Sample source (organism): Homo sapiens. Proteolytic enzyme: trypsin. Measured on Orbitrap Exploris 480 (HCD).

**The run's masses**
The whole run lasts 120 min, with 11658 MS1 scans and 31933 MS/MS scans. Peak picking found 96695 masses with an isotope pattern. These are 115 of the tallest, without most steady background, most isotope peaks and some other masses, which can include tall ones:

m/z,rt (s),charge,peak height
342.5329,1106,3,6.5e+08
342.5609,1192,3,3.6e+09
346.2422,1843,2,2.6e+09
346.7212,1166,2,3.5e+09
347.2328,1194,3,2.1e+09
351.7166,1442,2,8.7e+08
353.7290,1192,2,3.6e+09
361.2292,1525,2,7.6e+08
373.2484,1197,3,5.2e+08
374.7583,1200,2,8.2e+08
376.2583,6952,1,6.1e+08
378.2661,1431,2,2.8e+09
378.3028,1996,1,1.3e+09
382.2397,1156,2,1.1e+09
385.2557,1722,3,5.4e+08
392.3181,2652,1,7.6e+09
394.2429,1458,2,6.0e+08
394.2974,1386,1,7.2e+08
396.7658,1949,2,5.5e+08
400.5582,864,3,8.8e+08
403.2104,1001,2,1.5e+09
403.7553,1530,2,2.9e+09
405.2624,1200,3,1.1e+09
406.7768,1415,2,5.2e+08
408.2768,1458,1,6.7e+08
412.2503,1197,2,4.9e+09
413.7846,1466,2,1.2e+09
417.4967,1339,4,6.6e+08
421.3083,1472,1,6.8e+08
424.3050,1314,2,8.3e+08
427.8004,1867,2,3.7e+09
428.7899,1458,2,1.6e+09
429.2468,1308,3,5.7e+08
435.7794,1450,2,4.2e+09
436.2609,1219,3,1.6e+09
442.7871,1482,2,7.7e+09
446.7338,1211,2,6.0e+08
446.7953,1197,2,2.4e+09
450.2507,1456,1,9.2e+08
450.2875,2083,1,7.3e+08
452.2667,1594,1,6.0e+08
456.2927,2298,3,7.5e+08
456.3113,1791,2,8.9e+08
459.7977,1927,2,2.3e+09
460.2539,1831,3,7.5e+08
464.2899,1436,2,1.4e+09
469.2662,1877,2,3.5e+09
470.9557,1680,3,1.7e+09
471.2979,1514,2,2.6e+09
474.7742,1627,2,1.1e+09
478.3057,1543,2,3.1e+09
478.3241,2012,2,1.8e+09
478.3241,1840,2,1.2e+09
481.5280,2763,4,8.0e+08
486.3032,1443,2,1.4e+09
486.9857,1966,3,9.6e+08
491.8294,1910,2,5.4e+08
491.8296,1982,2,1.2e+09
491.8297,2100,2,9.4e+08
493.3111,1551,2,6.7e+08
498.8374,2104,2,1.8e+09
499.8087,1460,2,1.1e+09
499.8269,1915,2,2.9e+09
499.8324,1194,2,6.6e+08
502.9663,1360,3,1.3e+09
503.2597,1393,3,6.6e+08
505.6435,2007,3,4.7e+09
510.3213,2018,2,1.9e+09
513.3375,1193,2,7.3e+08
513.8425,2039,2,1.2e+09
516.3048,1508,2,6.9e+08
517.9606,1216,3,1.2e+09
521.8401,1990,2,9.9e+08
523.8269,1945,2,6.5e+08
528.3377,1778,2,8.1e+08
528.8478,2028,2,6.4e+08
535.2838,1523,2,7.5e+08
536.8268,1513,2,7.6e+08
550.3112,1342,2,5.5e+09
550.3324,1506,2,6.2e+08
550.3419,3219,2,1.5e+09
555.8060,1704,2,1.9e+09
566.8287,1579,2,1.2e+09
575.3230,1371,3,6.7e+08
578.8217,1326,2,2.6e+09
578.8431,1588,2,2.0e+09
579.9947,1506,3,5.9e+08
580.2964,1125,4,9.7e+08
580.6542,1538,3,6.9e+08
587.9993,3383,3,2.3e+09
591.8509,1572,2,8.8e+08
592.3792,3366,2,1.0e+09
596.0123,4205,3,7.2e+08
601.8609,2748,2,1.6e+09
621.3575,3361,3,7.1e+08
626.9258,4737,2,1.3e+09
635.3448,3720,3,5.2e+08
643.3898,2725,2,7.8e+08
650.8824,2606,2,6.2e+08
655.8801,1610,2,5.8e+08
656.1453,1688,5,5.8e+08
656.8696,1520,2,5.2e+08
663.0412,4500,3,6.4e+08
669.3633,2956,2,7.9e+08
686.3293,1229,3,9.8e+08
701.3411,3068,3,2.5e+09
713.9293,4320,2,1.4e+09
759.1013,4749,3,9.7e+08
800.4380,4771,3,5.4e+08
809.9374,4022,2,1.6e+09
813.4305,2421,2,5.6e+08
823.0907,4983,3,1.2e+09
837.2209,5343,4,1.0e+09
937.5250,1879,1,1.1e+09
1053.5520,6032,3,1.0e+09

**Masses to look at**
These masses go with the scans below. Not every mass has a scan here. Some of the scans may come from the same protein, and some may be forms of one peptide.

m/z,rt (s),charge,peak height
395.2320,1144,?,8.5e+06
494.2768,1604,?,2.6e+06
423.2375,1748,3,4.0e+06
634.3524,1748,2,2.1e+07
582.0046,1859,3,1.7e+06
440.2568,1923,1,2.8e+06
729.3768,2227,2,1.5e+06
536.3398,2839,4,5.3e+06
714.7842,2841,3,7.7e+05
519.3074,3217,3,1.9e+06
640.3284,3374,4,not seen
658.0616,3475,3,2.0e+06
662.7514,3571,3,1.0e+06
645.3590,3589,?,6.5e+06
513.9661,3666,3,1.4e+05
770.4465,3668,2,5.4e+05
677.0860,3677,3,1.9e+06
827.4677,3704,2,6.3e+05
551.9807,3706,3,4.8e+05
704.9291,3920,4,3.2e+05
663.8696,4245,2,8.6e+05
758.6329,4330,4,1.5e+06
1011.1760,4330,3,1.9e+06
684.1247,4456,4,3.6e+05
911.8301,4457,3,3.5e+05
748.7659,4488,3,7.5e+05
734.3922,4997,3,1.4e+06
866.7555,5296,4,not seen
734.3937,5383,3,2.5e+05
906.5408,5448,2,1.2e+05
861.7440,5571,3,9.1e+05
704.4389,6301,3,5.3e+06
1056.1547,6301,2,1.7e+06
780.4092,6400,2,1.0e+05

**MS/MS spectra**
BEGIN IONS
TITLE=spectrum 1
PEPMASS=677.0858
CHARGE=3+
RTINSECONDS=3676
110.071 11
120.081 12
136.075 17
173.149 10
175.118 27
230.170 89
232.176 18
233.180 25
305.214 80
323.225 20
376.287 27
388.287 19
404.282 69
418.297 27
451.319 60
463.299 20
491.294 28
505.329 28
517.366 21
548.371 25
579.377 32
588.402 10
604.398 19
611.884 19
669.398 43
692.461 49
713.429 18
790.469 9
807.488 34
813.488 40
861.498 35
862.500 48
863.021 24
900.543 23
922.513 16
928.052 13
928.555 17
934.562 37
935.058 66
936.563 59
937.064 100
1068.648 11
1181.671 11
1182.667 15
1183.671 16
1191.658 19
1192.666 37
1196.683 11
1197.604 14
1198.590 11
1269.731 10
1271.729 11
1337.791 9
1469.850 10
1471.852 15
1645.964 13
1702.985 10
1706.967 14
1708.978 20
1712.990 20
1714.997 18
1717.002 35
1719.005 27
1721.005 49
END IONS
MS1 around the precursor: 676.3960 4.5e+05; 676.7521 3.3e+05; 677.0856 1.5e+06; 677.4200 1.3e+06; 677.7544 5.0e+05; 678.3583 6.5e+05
Proposed peptides: unassigned

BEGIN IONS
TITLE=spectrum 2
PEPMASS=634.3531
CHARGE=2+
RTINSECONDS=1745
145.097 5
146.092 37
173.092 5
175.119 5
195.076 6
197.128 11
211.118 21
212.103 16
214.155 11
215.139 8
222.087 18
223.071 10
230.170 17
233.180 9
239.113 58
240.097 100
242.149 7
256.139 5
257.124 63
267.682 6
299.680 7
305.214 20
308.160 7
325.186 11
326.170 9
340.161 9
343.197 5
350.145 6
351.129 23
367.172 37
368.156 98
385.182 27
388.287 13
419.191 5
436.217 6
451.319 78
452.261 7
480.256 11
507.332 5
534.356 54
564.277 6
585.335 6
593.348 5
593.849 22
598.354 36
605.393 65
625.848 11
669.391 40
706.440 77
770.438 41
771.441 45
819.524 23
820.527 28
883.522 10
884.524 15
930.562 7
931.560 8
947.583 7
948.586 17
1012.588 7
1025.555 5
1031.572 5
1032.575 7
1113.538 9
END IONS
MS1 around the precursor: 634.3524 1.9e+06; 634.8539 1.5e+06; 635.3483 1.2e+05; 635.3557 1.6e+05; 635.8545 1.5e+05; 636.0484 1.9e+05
Proposed peptides:
  QQQLTAM[Oxidation]K[TMTpro] (99%)
From: Myosin-11 (MYH11, P35749) (or a close relative)
Annotated peaks: internal-TA-CO 145.10, internal-TA 173.09, internal-LT-H2O 197.13, internal-QL-CO 214.16, internal-LT 215.14, b2-H2O 239.11, b2-NH3 240.10, internal-QL 242.15, b2 257.12, intact tag 305.21, internal-QLT-H2O 325.19, internal-QLT 343.20, b3-H2O 367.17, b3-NH3 368.16, b3 385.18, y1 451.32, b4-H2O 480.26, y2-CH4SO 534.36, y2 598.35, y3-CH4SO 605.39, y3 669.39, y4-CH4SO 706.44, y4 770.44, y5-CH4SO 819.52, y5 883.52, y6-CH4SO 947.58

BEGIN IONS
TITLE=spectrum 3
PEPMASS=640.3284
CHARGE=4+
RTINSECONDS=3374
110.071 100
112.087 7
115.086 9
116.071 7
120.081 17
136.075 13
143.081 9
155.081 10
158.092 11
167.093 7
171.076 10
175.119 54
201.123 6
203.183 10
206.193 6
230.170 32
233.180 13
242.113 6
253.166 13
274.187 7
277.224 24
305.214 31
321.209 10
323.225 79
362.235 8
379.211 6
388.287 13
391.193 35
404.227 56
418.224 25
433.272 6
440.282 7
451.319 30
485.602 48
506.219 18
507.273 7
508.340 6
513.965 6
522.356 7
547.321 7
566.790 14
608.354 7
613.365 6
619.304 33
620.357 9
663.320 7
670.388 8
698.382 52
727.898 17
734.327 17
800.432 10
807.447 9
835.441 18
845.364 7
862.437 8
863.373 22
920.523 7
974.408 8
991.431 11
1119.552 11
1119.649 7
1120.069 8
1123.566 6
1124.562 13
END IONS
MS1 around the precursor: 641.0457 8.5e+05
Proposed peptides:
  [TMTpro]-IRELEGHISDLQEDLDSER (99%)
From: Myosin-11 (MYH11, P35749)
Annotated peaks: Imm-H 110.07, Imm-R-NH3 112.09, y1-NH3 158.09, y1 175.12, intact tag 305.21, y3 391.19, b10+++ 485.60, y4 506.22, y5 619.30, b9++ 670.39, b10++ 727.90, y6 734.33, y7-H2O 845.36, y7 863.37, y8-NH3 974.41, y8 991.43, b17-NH3++ 1119.55

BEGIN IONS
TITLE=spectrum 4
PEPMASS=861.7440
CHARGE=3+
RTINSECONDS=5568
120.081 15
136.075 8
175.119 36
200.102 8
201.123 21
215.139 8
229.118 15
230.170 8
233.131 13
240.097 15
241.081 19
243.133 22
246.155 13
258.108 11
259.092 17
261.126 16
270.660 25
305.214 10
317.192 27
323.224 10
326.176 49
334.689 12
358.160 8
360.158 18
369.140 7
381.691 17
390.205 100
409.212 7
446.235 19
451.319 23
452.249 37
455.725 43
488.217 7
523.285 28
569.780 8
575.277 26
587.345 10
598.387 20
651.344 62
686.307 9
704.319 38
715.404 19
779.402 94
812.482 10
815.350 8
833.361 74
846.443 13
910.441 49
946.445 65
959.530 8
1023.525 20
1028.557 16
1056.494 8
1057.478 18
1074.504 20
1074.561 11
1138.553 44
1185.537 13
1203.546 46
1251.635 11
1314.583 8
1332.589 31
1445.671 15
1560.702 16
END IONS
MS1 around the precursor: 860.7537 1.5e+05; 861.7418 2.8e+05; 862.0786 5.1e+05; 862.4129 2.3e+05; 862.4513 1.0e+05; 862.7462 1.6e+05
Proposed peptides:
  [TMTpro]-M[Oxidation]AQQMLDLEEQLEEEEAAR (99%)
From: Myosin-11 (MYH11, P35749)
Annotated peaks: y1 175.12, internal-AQ 200.10, internal-LD-CO 201.12, internal-LE-CO 215.14, internal-LD 229.12, internal-EQ-H2O 240.10, internal-EE-H2O 241.08, internal-LE 243.13, y2 246.16, internal-EQ 258.11, internal-EE 259.09, intact tag 305.21, y3 317.19, internal-DLE 358.16, internal-MLD 360.16, y4 446.24, b1 452.25, internal-QMLD 488.22, b2 523.29, y5 575.28, b3-CH4SO 587.35, b3 651.34, y6-H2O 686.31, y6 704.32, b4-CH4SO 715.40, b4 779.40, y7-H2O 815.35, y7 833.36, b5-CH4SO 846.44, b5 910.44, y8 946.45, b6-CH4SO 959.53, b6 1023.53, y9-H2O 1056.49, y9-NH3 1057.48, y9 1074.50, b7-CH4SO 1074.56, b7 1138.55, y10-H2O 1185.54, y10 1203.55, b8 1251.64, y11-H2O 1314.58, y11 1332.59, y12 1445.67, y13 1560.70

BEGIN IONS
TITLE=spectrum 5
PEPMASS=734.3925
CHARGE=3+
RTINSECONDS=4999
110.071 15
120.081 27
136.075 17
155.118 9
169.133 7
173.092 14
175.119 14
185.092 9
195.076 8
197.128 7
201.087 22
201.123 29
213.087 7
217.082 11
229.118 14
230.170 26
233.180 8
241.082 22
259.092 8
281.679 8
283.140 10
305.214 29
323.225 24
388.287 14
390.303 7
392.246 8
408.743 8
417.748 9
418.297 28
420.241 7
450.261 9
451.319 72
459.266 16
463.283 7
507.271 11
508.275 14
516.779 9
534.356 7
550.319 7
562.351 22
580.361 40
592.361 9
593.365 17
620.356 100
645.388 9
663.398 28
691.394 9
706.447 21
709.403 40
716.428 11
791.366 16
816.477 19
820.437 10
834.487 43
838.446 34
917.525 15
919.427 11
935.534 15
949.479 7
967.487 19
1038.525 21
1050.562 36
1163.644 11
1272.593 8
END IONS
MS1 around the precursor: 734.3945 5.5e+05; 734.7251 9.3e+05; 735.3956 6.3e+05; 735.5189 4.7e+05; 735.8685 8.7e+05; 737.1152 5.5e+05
Proposed peptides:
  [TMTpro]-ISDLTTN[Deamidated]LAEEEEK[TMTpro] (99%)
From: Myosin-11 (MYH11, P35749)
Annotated peaks: internal-AE-CO 173.09, internal-AE 201.09, internal-DL-CO 201.12, internal-TN[Deamidated] 217.08, internal-DL 229.12, internal-EE-H2O 241.08, internal-EE 259.09, y2-H2O++ 281.68, intact tag 305.21, a1 390.30, b1 418.30, y1 451.32, y2-H2O 562.35, y2 580.36, a3 592.36, b3 620.36, y3-H2O 691.39, y3 709.40, b5-H2O 816.48, y4-H2O 820.44, b5 834.49, y4 838.45, b6-H2O 917.53, b6 935.53, y5-H2O 949.48, y5 967.49, y6 1038.53, b7 1050.56, b8 1163.64

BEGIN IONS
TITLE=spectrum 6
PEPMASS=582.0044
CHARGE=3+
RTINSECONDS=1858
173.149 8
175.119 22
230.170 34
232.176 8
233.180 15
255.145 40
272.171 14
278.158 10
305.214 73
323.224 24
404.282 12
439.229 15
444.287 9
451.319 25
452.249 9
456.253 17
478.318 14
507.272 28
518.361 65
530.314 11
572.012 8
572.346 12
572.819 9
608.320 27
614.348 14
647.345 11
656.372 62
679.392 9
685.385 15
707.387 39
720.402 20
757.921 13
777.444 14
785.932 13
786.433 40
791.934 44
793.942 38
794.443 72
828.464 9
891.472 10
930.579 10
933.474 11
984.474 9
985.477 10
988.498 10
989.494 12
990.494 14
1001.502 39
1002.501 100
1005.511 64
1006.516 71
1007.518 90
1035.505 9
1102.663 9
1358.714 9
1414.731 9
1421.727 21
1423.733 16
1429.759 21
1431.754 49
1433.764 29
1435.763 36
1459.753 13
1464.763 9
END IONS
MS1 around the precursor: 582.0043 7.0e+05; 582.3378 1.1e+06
Proposed peptides:
  [TMTpro]-RQQQLTAM[Dioxidation]K[TMTpro] (40%)
From: Myosin-11 (MYH11, P35749) (or a close relative), if the peptide is right
Annotated peaks: intact tag 305.21, y1 451.32, b6++ 530.31, b2-NH3 572.35, y2 614.35, b8++ 647.35, y3 685.39, y4 786.43, b4-NH3 828.46

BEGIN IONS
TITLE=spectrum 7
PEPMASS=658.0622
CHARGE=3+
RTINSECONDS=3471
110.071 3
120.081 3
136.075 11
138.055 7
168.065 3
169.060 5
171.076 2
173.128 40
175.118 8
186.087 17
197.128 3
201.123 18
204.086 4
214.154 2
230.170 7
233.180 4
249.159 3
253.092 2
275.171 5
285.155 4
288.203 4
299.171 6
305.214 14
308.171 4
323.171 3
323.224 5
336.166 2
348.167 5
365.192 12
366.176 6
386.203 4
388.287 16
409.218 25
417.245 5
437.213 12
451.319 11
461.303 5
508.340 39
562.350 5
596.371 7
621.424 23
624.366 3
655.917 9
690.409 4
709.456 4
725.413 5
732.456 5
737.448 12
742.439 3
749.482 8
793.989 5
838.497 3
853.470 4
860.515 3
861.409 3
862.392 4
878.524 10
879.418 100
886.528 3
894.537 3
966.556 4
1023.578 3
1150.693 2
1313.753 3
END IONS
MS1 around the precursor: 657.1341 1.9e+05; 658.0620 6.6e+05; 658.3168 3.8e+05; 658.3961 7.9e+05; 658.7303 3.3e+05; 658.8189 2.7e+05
Proposed peptides:
  TVGQLYK[TMTpro]EQLGK[TMTpro] (99%)
From: Myosin-11 (MYH11, P35749)
Annotated peaks: Imm-Y 136.08, a2 173.13, b2 201.12, internal-VGQ 285.16, internal-GQL 299.17, intact tag 305.21, b4 386.20, y1 451.32, y2 508.34, y3 621.42, y6++ 655.92, internal-K[TMTpro]EQ 690.41, internal-LYK[TMTpro] 709.46, internal-YK[TMTpro]E 725.41, y4-NH3 732.46, y7++ 737.45, y4 749.48, y8++ 793.99, internal-LYK[TMTpro]E 838.50, internal-YK[TMTpro]EQ 853.47, y5-H2O 860.52, y5 878.52, y10++ 886.53

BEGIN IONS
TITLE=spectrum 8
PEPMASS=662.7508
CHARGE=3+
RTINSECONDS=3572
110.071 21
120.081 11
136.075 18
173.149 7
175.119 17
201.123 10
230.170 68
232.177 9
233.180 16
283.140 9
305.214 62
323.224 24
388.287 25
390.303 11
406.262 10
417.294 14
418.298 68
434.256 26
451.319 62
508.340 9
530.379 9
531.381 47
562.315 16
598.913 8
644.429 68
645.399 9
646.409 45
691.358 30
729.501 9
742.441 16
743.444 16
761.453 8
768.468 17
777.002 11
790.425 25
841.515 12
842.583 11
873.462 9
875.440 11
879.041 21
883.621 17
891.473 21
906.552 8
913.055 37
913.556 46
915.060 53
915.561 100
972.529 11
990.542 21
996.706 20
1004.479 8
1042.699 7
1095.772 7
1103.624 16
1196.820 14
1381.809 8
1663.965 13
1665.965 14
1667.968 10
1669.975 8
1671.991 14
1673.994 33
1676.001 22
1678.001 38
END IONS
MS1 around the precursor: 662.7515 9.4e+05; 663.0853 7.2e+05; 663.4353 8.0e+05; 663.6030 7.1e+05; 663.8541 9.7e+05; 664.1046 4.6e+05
Proposed peptides:
  [TMTpro]-EQEVTVLK[TMTpro]K[TMTpro] (99%)
From: Myosin-11 (MYH11, P35749)
Annotated peaks: intact tag 305.21, a1 406.26, b1 434.26, y1 451.32, b2 562.32, y5++ 598.91, b3 691.36, b8++ 768.47, y8++ 777.00, b4 790.43, b5-H2O 873.46, y2 883.62, b5 891.47, b6-H2O 972.53, b6 990.54, y3 996.71, y4 1095.77, b7 1103.62, y5 1196.82

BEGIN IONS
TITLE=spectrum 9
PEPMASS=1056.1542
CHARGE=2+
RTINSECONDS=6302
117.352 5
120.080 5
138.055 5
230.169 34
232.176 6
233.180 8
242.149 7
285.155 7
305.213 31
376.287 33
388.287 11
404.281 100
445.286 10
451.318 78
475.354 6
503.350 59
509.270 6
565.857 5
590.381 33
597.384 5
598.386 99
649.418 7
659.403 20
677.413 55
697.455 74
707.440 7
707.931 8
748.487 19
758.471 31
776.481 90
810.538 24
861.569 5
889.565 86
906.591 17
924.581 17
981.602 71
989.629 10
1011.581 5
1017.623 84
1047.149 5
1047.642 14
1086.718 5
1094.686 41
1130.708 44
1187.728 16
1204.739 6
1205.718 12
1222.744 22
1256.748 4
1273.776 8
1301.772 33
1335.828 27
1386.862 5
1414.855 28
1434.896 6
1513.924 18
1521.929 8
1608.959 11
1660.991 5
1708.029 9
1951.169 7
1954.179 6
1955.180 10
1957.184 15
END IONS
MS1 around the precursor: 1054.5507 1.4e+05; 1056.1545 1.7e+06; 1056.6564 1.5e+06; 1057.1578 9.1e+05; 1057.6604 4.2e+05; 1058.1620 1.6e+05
Proposed peptides:
  [TMTpro]-VVSSVLQLGNIVFK[TMTpro] (99%)
From: Myosin-11 (MYH11, P35749)
Annotated peaks: Imm-F 120.08, internal-LQ 242.15, internal-LGN 285.16, intact tag 305.21, a1 376.29, b1 404.28, y1 451.32, a2 475.35, b2 503.35, b3 590.38, y2 598.39, a4 649.42, b4-H2O 659.40, b4 677.41, y3 697.46, a5 748.49, b5-H2O 758.47, b5 776.48, y4 810.54, a6 861.57, b6 889.57, y5 924.58, y6 981.60, a7 989.63, b7 1017.62, precursor-H2O++ 1047.15, precursor-NH3++ 1047.64, y7 1094.69, b8 1130.71, b9 1187.73, y8-NH3 1205.72, y8 1222.74, a10 1273.78, b10 1301.77, y9 1335.83, a11 1386.86, b11 1414.86, y10 1434.90, b12 1513.92, y11 1521.93, y12 1608.96, b13 1660.99, y13 1708.03

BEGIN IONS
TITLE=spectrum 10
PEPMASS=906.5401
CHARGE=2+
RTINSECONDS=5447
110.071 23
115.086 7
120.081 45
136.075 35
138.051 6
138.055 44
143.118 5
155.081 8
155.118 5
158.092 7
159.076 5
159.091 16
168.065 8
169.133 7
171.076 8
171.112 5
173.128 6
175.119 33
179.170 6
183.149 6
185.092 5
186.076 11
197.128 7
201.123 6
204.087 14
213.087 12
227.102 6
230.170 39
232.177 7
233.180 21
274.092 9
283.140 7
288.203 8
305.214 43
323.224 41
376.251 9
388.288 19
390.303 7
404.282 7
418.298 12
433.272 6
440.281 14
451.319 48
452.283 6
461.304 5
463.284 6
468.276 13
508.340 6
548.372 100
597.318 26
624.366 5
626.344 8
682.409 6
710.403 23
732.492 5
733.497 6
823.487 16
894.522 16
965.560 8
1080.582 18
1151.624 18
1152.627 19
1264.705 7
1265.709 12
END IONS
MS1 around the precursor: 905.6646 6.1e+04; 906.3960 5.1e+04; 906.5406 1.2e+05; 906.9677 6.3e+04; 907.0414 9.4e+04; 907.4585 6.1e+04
Proposed peptides:
  [TMTpro]-YEILAAN[Deamidated]AIPK[TMTpro] (99%)
From: Myosin-11 (MYH11, P35749)
Annotated peaks: Imm-Y 136.08, intact tag 305.21, a1 440.28, y1 451.32, b1 468.28, y2 548.37, b2 597.32, a3 682.41, b3 710.40, y4 732.49, b4 823.49, b5 894.52, b6 965.56, b7 1080.58, b8 1151.62, b8 M+1 1152.63, b9 1264.71

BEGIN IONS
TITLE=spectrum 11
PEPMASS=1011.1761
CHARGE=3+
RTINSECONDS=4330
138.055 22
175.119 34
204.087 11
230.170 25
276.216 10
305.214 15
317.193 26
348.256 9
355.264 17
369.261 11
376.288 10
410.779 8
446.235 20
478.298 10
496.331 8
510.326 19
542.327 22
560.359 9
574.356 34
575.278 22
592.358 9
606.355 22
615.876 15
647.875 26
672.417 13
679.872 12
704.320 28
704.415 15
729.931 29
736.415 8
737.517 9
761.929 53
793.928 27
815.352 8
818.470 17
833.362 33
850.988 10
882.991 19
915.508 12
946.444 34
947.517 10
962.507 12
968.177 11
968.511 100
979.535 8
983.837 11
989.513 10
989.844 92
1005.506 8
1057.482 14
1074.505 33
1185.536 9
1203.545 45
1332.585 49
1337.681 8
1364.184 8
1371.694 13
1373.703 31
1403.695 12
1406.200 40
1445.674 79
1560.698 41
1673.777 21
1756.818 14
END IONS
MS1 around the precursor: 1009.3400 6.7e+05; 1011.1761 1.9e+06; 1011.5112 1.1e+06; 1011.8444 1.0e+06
Against scan 4, this peptide measures about 448.30 Da heavier. Recurring here: that scan's y6, y7, y8, y9, y10, y11, y12 and y13.
Proposed peptides:
  [TMTpro]-K[TMTpro]M[Oxidation]AQQM[Oxidation]LDLEEQLEEEEAAR (99%)
From: Myosin-11 (MYH11, P35749)
Annotated peaks: y1 175.12, intact tag 305.21, y3 317.19, b1++ 369.26, y4 446.24, b3++ 478.30, b4++ 542.33, y5 575.28, b5++ 606.36, b6++ 679.87, y6 704.32, b7++ 736.42, b1 737.52, b8++ 793.93, y7-H2O 815.35, y7 833.36, y8 946.44, precursor-CH4SO+++ 989.84, precursor-NH3+++ 1005.51, y9-NH3 1057.48, y9 1074.51, y10-H2O 1185.54, y10 1203.55, y11 1332.59, y12 1445.67, y13 1560.70, y14 1673.78, y15-CH4SO 1756.82

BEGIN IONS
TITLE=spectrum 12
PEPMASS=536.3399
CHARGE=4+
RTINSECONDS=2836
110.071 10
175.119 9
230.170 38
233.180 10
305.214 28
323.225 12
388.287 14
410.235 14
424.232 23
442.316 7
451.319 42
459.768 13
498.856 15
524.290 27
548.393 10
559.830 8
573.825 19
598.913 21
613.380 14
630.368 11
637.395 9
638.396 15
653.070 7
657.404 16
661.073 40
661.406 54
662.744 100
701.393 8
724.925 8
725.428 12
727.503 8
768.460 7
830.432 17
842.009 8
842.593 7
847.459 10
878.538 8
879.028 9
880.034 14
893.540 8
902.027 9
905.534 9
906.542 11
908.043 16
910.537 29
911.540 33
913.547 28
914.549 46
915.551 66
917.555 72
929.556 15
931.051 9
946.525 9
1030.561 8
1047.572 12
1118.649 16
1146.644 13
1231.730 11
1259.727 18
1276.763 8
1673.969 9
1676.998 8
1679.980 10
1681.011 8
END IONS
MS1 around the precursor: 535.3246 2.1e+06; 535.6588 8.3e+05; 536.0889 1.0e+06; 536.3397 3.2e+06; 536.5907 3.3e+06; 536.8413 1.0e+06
Relative to scan 8, this peptide measures about 156.10 Da heavier. The peaks in common include that scan's y1 and y5++. Moved by the same mass: that scan's b3 to 847.46 (b4 here), b4 to 946.53 (b5 here), b5 to 1047.57 (b6 here), b6 to 1146.64 (b7 here), b7 to 1259.73 (b8 here).
Proposed peptides:
  [TMTpro]-REQEVTVLK[TMTpro]K[TMTpro] (99%)
From: Myosin-11 (MYH11, P35749)
Annotated peaks: intact tag 305.21, b4++ 424.23, y2++ 442.32, y1 451.32, y3++ 498.86, b6++ 524.29, y4++ 548.39, b7++ 573.83, y5++ 598.91, b8++ 630.37, b3-NH3 701.39, b4-NH3 830.43, b4 847.46, b5 946.53, b6 1047.57, a7 1118.65, b7 1146.64, a8 1231.73, b8 1259.73

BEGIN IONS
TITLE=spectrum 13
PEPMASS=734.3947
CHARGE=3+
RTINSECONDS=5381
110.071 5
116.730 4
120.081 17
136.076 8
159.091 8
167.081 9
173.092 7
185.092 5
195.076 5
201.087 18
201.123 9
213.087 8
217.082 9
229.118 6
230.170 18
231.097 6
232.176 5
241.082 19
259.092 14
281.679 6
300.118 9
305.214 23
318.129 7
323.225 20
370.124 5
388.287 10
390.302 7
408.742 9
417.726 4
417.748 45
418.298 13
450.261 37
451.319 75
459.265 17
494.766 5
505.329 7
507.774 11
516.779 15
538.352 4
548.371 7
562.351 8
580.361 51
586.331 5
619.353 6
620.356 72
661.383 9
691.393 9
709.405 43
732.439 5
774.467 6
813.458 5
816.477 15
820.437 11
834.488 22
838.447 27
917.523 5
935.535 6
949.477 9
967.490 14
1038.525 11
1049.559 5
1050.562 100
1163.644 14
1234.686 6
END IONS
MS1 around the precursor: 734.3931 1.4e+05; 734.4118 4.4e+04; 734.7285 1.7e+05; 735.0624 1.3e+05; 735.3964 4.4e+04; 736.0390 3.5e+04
Same precursor as scan 5, but 6 min later. The peaks in common include that scan's b7, b8, y1, y2, y3, y4, y5 and y6.
Proposed peptides:
  [TMTpro]-ISDLTTN[Deamidated]LAEEEEK[TMTpro] (99%)
From: Myosin-11 (MYH11, P35749)
Annotated peaks: internal-AE-CO 173.09, internal-AE 201.09, internal-DL-CO 201.12, internal-TN[Deamidated] 217.08, internal-DL 229.12, internal-EE-CO 231.10, internal-EE-H2O 241.08, internal-EE 259.09, y2-H2O++ 281.68, internal-TTN[Deamidated]-H2O 300.12, intact tag 305.21, internal-TTN[Deamidated] 318.13, a1 390.30, b1 418.30, y1 451.32, b2 505.33, y2-H2O 562.35, y2 580.36, b3 620.36, y3-H2O 691.39, y3 709.41, b5-H2O 816.48, y4-H2O 820.44, b5 834.49, y4 838.45, b6-H2O 917.52, b6 935.54, y5-H2O 949.48, y5 967.49, y6 1038.53, b7 1050.56, b8 1163.64, b9 1234.69

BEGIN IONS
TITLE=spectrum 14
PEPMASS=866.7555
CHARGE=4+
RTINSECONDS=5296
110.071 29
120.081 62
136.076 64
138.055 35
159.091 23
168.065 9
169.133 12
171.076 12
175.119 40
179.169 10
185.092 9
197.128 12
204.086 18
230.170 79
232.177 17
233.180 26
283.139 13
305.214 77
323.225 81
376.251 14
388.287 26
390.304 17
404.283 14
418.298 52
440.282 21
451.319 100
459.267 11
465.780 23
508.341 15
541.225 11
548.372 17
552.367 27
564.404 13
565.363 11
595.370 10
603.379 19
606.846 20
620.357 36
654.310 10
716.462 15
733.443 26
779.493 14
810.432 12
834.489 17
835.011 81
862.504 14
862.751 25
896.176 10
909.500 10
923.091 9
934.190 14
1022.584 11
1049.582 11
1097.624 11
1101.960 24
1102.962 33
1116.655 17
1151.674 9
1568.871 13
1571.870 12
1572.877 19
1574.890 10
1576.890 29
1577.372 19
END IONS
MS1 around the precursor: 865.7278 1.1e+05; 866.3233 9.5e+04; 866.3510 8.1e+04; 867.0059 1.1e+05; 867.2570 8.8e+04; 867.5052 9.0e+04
Relative to scan 13, the neutral mass is about 1262.83 Da heavier. The peaks in common include that scan's b1, b3, b5 and y1.
Proposed peptides:
  [TMTpro]-ISDLTTNLAEEEEK[TMTpro]AK[TMTpro]NLTK[TMTpro] (90%)
From: Myosin-11 (MYH11, P35749)
Annotated peaks: intact tag 305.21, a1 390.30, b1 418.30, y1 451.32, y2 552.37, b3 620.36, b4 733.44, y4 779.49, b5 834.49, precursor-NH3++++ 862.50, precursor-NH3++++ M+1 862.75, b7 1049.58, y12++ 1151.67

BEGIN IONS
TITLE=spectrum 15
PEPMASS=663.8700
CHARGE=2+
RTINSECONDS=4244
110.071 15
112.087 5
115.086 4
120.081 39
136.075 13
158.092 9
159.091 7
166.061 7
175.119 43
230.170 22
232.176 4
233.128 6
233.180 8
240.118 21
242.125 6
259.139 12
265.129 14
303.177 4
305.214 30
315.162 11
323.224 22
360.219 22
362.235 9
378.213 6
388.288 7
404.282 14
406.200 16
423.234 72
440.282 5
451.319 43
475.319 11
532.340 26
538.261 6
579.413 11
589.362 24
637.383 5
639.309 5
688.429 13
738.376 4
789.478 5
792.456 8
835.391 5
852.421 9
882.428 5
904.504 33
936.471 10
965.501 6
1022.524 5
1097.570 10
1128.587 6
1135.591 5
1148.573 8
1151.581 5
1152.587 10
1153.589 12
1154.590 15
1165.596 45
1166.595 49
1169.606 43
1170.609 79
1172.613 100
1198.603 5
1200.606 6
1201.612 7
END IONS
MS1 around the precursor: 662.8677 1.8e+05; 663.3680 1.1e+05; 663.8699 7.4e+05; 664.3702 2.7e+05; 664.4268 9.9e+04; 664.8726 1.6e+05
Proposed peptides:
  [TMTpro]-GINVTDFTR (99%)
From: Myosin-11 (MYH11, P35749) (or a close relative)
Annotated peaks: Imm-R-NH3 112.09, Imm-F 120.08, y1-NH3 158.09, y1 175.12, y2-NH3 259.14, intact tag 305.21, b1 362.24, y3 423.23, b2 475.32, y4 538.26, b3 589.36, y5 639.31, b4 688.43, y6 738.38, b5 789.48, y7-NH3 835.39, y7 852.42, b6 904.50, y8 965.50, b8-NH3 1135.59

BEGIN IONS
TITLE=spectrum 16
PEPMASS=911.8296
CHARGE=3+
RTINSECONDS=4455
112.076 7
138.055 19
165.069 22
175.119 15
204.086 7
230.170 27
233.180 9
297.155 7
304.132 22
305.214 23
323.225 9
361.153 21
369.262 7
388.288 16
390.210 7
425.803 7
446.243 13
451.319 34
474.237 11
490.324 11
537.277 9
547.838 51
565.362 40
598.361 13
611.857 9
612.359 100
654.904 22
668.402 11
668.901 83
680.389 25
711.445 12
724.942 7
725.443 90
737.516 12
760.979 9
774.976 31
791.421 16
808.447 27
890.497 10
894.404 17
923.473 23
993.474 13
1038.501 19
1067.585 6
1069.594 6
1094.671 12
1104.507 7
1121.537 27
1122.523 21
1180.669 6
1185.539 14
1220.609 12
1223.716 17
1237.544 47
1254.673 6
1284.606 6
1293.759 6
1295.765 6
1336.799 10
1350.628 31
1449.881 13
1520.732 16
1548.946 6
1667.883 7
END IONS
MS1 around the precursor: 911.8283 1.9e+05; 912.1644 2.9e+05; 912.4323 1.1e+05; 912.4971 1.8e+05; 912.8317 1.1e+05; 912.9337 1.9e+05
Proposed peptides:
  [TMTpro]-K[TMTpro]LEDEILVM[Oxidation]DDQN[Deamidated]NK[TMTpro] (99%)
From: Myosin-11 (MYH11, P35749)
Annotated peaks: intact tag 305.21, b1++ 369.26, b2++ 425.80, y1 451.32, b3++ 490.32, b4++ 547.84, y2 565.36, b5++ 612.36, b6++ 668.90, y3 680.39, b7++ 725.44, b1 737.52, b8++ 774.98, y4-NH3 791.42, y4 808.45, precursor-CH4SO+++ 890.50, y5 923.47, y6 1038.50, b4 1094.67, y7-CH4SO 1121.54, y7 1185.54, y8-CH4SO 1220.61, b5 1223.72, y8 1284.61, b6 1336.80, b7 1449.88, b8 1548.95

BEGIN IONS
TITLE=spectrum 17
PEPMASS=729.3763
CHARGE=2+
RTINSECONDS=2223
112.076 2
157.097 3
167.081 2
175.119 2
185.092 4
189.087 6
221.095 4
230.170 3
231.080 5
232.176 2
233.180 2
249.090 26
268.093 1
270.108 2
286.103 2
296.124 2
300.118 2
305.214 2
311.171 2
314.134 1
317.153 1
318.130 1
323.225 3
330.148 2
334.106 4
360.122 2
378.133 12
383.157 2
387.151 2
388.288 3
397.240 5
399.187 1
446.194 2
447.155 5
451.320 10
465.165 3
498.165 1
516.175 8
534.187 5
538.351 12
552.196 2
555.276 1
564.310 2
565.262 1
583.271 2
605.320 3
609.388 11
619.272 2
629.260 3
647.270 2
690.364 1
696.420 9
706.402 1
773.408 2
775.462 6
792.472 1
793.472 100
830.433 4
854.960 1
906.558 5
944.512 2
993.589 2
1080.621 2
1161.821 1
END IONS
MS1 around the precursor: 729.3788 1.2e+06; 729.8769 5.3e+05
Proposed peptides:
  M[Oxidation]TESSLPSASK[TMTpro] (99%)
From: Myosin-11 (MYH11, P35749)
Annotated peaks: b2-CH4SO 185.09, a2 221.10, b2-H2O 231.08, b2 249.09, internal-TES-H2O 300.12, intact tag 305.21, b3-CH4SO 314.13, internal-TES 318.13, b3-H2O 360.12, b3 378.13, y5++ 397.24, b4-H2O 447.16, y1 451.32, b4 465.17, b5-H2O 534.19, y2 538.35, b5 552.20, y3 609.39, b6-H2O 647.27, y4 696.42, y5-H2O 775.46, y5 793.47, y6 906.56, y7 993.59, y8 1080.62

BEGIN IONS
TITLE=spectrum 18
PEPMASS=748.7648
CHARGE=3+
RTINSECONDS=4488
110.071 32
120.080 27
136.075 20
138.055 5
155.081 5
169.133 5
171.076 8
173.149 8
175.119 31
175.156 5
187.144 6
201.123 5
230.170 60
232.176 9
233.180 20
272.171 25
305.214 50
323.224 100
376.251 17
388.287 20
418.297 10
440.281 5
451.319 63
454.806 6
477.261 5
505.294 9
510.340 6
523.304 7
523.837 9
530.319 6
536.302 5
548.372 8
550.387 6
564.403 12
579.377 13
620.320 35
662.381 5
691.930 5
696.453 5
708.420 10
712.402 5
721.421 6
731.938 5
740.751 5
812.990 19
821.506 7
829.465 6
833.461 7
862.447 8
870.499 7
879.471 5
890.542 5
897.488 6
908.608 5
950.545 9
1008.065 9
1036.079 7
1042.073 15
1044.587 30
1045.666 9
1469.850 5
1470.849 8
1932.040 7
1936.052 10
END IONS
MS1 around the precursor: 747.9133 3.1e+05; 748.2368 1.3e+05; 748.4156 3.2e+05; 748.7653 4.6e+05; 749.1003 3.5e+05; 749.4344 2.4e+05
Proposed peptides:
  [TMTpro]-AEN[Deamidated]ELK[TMTpro]ELEQK[TMTpro] (99%)
From: Myosin-11 (MYH11, P35749)
Annotated peaks: intact tag 305.21, b1 376.25, y1 451.32, b2 505.29, y2 579.38, b3 620.32, y6++ 691.93, y3 708.42, b7++ 712.40, y8++ 812.99, y4 821.51, b9++ 833.46, b5 862.45, y9++ 870.50, b10++ 897.49, y5 950.55

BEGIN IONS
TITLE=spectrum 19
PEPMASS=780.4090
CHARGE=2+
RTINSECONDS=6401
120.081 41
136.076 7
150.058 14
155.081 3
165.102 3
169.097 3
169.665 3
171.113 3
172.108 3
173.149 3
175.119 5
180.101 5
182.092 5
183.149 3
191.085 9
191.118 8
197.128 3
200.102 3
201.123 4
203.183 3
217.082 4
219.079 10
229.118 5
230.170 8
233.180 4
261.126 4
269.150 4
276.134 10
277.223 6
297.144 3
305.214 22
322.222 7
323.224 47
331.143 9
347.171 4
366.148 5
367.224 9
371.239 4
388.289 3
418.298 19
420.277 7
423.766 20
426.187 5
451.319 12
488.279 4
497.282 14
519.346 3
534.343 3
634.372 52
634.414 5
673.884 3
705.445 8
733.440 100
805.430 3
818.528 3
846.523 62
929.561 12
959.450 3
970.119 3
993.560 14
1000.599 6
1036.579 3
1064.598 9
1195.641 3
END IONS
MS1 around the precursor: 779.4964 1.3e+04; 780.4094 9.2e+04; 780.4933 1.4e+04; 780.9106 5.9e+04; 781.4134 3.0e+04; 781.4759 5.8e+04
Proposed peptides:
  [TMTpro]-ITDVIM[Oxidation]AFQAM (99%)
From: Myosin-11 (MYH11, P35749)
Annotated peaks: Imm-F 120.08, y1 150.06, internal-QA-CO 172.11, internal-M[Oxidation]A-CO 191.09, internal-QA 200.10, internal-TD 217.08, internal-M[Oxidation]A 219.08, internal-IM[Oxidation] 261.13, internal-FQ 276.13, intact tag 305.21, y3-H2O 331.14, internal-AFQ 347.17, internal-M[Oxidation]AF 366.15, b1 418.30, b2 519.35, b3 634.37, a4 705.45, b4 733.44, a5 818.53, b5 846.52, b6-CH4SO 929.56, b6 993.56, b7-CH4SO 1000.60, b7 1064.60

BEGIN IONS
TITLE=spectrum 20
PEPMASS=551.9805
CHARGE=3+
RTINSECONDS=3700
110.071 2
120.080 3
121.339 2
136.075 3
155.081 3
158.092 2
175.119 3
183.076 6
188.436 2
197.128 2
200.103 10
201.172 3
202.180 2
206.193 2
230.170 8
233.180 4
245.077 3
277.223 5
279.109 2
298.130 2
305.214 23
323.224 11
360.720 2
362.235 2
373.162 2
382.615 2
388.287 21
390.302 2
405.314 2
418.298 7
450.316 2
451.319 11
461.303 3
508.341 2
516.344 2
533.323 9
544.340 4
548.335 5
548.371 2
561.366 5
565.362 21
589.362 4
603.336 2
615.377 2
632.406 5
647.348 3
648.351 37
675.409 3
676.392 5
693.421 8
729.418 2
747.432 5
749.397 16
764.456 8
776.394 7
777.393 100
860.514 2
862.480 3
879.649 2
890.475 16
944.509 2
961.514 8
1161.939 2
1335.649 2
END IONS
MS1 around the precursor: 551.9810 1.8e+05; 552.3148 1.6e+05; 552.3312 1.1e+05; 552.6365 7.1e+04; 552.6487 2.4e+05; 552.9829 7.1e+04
Proposed peptides:
  [TMTpro]-LDDEIAQK[TMTpro]N (99%)
From: Myosin-11 (MYH11, P35749)
Annotated peaks: internal-AQ 200.10, internal-DE 245.08, intact tag 305.21, a1 390.30, b1 418.30, b2 533.32, y2-NH3 548.34, internal-QK[TMTpro] 561.37, y2 565.36, internal-AQK[TMTpro] 632.41, b3 648.35, y3-H2O 675.41, y3-NH3 676.39, y3 693.42, y4-NH3 747.43, a4 749.40, y4 764.46, b4 777.39, y5-NH3 860.51, a5 862.48, b5 890.48, b6 961.51

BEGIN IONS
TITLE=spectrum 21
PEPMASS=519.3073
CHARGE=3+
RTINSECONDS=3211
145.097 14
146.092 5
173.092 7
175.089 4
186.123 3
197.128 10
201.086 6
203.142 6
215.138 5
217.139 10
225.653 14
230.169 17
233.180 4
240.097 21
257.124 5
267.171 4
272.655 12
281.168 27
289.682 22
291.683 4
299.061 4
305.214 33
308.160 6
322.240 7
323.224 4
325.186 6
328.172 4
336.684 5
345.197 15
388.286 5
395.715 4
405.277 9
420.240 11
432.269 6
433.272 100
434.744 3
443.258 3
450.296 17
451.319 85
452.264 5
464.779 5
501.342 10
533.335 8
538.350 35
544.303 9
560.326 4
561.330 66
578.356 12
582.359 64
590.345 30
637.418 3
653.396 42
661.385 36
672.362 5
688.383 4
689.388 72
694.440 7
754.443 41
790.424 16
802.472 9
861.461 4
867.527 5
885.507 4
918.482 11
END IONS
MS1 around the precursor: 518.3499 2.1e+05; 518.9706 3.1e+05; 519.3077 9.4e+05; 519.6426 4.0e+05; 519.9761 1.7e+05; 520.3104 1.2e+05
Proposed peptides:
  [TMTpro]-QQQLTAMK[TMTpro] (99%)
From: Myosin-11 (MYH11, P35749) (or a close relative)
Annotated peaks: internal-TA-CO 145.10, internal-TA 173.09, internal-LT-H2O 197.13, internal-LT 215.14, internal-QQ 257.12, y2++ 291.68, intact tag 305.21, a1 405.28, b1 433.27, y1 451.32, a2 533.34, b2-NH3 544.30, b2 561.33, y2 582.36, y3 653.40, b3-NH3 672.36, b3 689.39, y4 754.44, b4 802.47, y5 867.53, b5-H2O 885.51

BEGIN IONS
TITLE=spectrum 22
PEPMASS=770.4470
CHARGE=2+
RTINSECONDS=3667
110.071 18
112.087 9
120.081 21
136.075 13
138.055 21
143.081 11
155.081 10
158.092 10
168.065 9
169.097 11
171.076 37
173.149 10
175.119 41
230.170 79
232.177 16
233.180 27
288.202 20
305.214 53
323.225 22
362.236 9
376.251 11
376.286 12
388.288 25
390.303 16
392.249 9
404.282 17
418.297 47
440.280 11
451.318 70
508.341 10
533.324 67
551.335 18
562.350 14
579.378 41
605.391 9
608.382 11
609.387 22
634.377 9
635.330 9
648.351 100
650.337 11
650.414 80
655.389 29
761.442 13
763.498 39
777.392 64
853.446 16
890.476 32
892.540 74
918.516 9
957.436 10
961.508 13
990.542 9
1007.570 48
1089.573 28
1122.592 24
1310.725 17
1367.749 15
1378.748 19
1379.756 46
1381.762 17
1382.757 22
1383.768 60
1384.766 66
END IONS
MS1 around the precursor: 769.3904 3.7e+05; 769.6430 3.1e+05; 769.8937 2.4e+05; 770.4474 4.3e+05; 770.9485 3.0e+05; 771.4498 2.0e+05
Against scan 20, this peptide measures about 114.04 Da lighter. Shared peaks include that scan's b1, b2, b3, b4, b5 and b6. Shifted by that mass: that scan's y2 to 451.32 (y1 here), y3 to 579.38 (y2 here), y4 to 650.41 (y3 here).
Proposed peptides:
  [TMTpro]-LDDEIAQK[TMTpro] (99%)
From: Myosin-11 (MYH11, P35749)
Annotated peaks: intact tag 305.21, a1 390.30, b1 418.30, y1 451.32, b2 533.32, y2-NH3 562.35, y2 579.38, b3 648.35, y3 650.41, precursor-H2O++ 761.44, y4 763.50, b4 777.39, b5 890.48, y5 892.54, b6 961.51, y6-NH3 990.54, y6 1007.57, b7 1089.57, y7 1122.59

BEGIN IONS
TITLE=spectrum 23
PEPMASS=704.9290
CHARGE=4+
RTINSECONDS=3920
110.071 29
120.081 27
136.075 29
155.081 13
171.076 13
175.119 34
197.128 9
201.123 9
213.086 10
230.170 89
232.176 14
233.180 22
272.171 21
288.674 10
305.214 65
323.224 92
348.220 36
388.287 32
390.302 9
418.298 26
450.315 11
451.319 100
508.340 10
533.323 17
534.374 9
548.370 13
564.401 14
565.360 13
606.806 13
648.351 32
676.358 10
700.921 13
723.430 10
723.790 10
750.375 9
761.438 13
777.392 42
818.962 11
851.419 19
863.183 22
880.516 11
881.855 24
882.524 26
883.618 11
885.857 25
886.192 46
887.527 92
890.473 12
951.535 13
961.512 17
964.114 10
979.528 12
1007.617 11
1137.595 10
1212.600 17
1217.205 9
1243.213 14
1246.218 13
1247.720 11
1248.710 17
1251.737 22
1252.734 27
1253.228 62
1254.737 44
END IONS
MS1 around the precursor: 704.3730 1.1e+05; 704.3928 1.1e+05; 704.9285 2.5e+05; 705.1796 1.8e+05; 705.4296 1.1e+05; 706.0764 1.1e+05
Relative to scan 20, the neutral mass is about 1162.77 Da heavier. Shared peaks include scan 20's b1, b2, b3, b4, b5 and b6.
Proposed peptides:
  [TMTpro]-LDDEIAQK[TMTpro]NNALK[TMTpro]K[TMTpro] (99%)
From: Myosin-11 (MYH11, P35749)
Annotated peaks: intact tag 305.21, a1 390.30, b1 418.30, y1 451.32, b2 533.32, y4++ 534.37, b3 648.35, y11+++ 723.79, b8++ 761.44, b4 777.39, y2 883.62, b5 890.47, b6 961.51, y9++ 964.11

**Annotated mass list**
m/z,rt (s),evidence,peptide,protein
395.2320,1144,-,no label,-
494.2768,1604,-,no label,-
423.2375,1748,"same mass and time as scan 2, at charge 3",QQQLTAM[Oxidation]K[TMTpro],MYH11 (or a close relative)
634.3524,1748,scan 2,QQQLTAM[Oxidation]K[TMTpro],MYH11 (or a close relative)
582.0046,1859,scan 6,[TMTpro]-RQQQLTAM[Dioxidation]K[TMTpro] (only a guess),"MYH11 (or a close relative), if the peptide is right"
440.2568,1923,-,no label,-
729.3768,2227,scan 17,M[Oxidation]TESSLPSASK[TMTpro],MYH11
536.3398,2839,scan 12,[TMTpro]-REQEVTVLK[TMTpro]K[TMTpro],MYH11
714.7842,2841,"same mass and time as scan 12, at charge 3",[TMTpro]-REQEVTVLK[TMTpro]K[TMTpro],MYH11
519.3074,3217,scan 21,[TMTpro]-QQQLTAMK[TMTpro],MYH11 (or a close relative)
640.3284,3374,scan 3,[TMTpro]-IRELEGHISDLQEDLDSER,MYH11
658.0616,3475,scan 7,TVGQLYK[TMTpro]EQLGK[TMTpro],MYH11
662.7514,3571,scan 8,[TMTpro]-EQEVTVLK[TMTpro]K[TMTpro],MYH11
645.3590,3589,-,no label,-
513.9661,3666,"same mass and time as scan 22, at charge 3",[TMTpro]-LDDEIAQK[TMTpro],MYH11
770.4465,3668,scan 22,[TMTpro]-LDDEIAQK[TMTpro],MYH11
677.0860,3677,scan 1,no label,-
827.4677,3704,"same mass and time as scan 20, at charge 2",[TMTpro]-LDDEIAQK[TMTpro]N,MYH11
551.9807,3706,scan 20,[TMTpro]-LDDEIAQK[TMTpro]N,MYH11
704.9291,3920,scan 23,[TMTpro]-LDDEIAQK[TMTpro]NNALK[TMTpro]K[TMTpro],MYH11
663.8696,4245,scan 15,[TMTpro]-GINVTDFTR,MYH11 (or a close relative)
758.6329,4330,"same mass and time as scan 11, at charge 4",[TMTpro]-K[TMTpro]M[Oxidation]AQQM[Oxidation]LDLEEQLEEEEAAR,MYH11
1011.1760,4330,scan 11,[TMTpro]-K[TMTpro]M[Oxidation]AQQM[Oxidation]LDLEEQLEEEEAAR,MYH11
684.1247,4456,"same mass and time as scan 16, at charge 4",[TMTpro]-K[TMTpro]LEDEILVM[Oxidation]DDQN[Deamidated]NK[TMTpro],MYH11
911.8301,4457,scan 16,[TMTpro]-K[TMTpro]LEDEILVM[Oxidation]DDQN[Deamidated]NK[TMTpro],MYH11
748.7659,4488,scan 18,[TMTpro]-AEN[Deamidated]ELK[TMTpro]ELEQK[TMTpro],MYH11
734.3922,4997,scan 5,[TMTpro]-ISDLTTN[Deamidated]LAEEEEK[TMTpro],MYH11
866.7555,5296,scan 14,[TMTpro]-ISDLTTNLAEEEEK[TMTpro]AK[TMTpro]NLTK[TMTpro],MYH11
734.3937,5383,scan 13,[TMTpro]-ISDLTTN[Deamidated]LAEEEEK[TMTpro],MYH11
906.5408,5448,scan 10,[TMTpro]-YEILAAN[Deamidated]AIPK[TMTpro],MYH11
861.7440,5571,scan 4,[TMTpro]-M[Oxidation]AQQMLDLEEQLEEEEAAR,MYH11
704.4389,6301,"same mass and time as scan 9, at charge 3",[TMTpro]-VVSSVLQLGNIVFK[TMTpro],MYH11
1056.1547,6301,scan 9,[TMTpro]-VVSSVLQLGNIVFK[TMTpro],MYH11
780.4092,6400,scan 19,[TMTpro]-ITDVIM[Oxidation]AFQAM,MYH11

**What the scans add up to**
- Scans 2, 3, 4, 5, 7, 8, 9, 10, 11, 12, 13, 14, 15, 16, 17, 18, 19, 20, 21, 22 and 23: 19 peptides of Myosin-11 (MYH11, P35749). These scans cover residues 349-362, 386-394, 634-644, 652-663, 728-738, 786-796, 810-817, 871-881, 947-966, 982-996, 1008-1027, 1099-1131 and 1172-1181 of its 1972 residues. 2 of the peptides could also come from a close relative. Scan 6 may belong here too.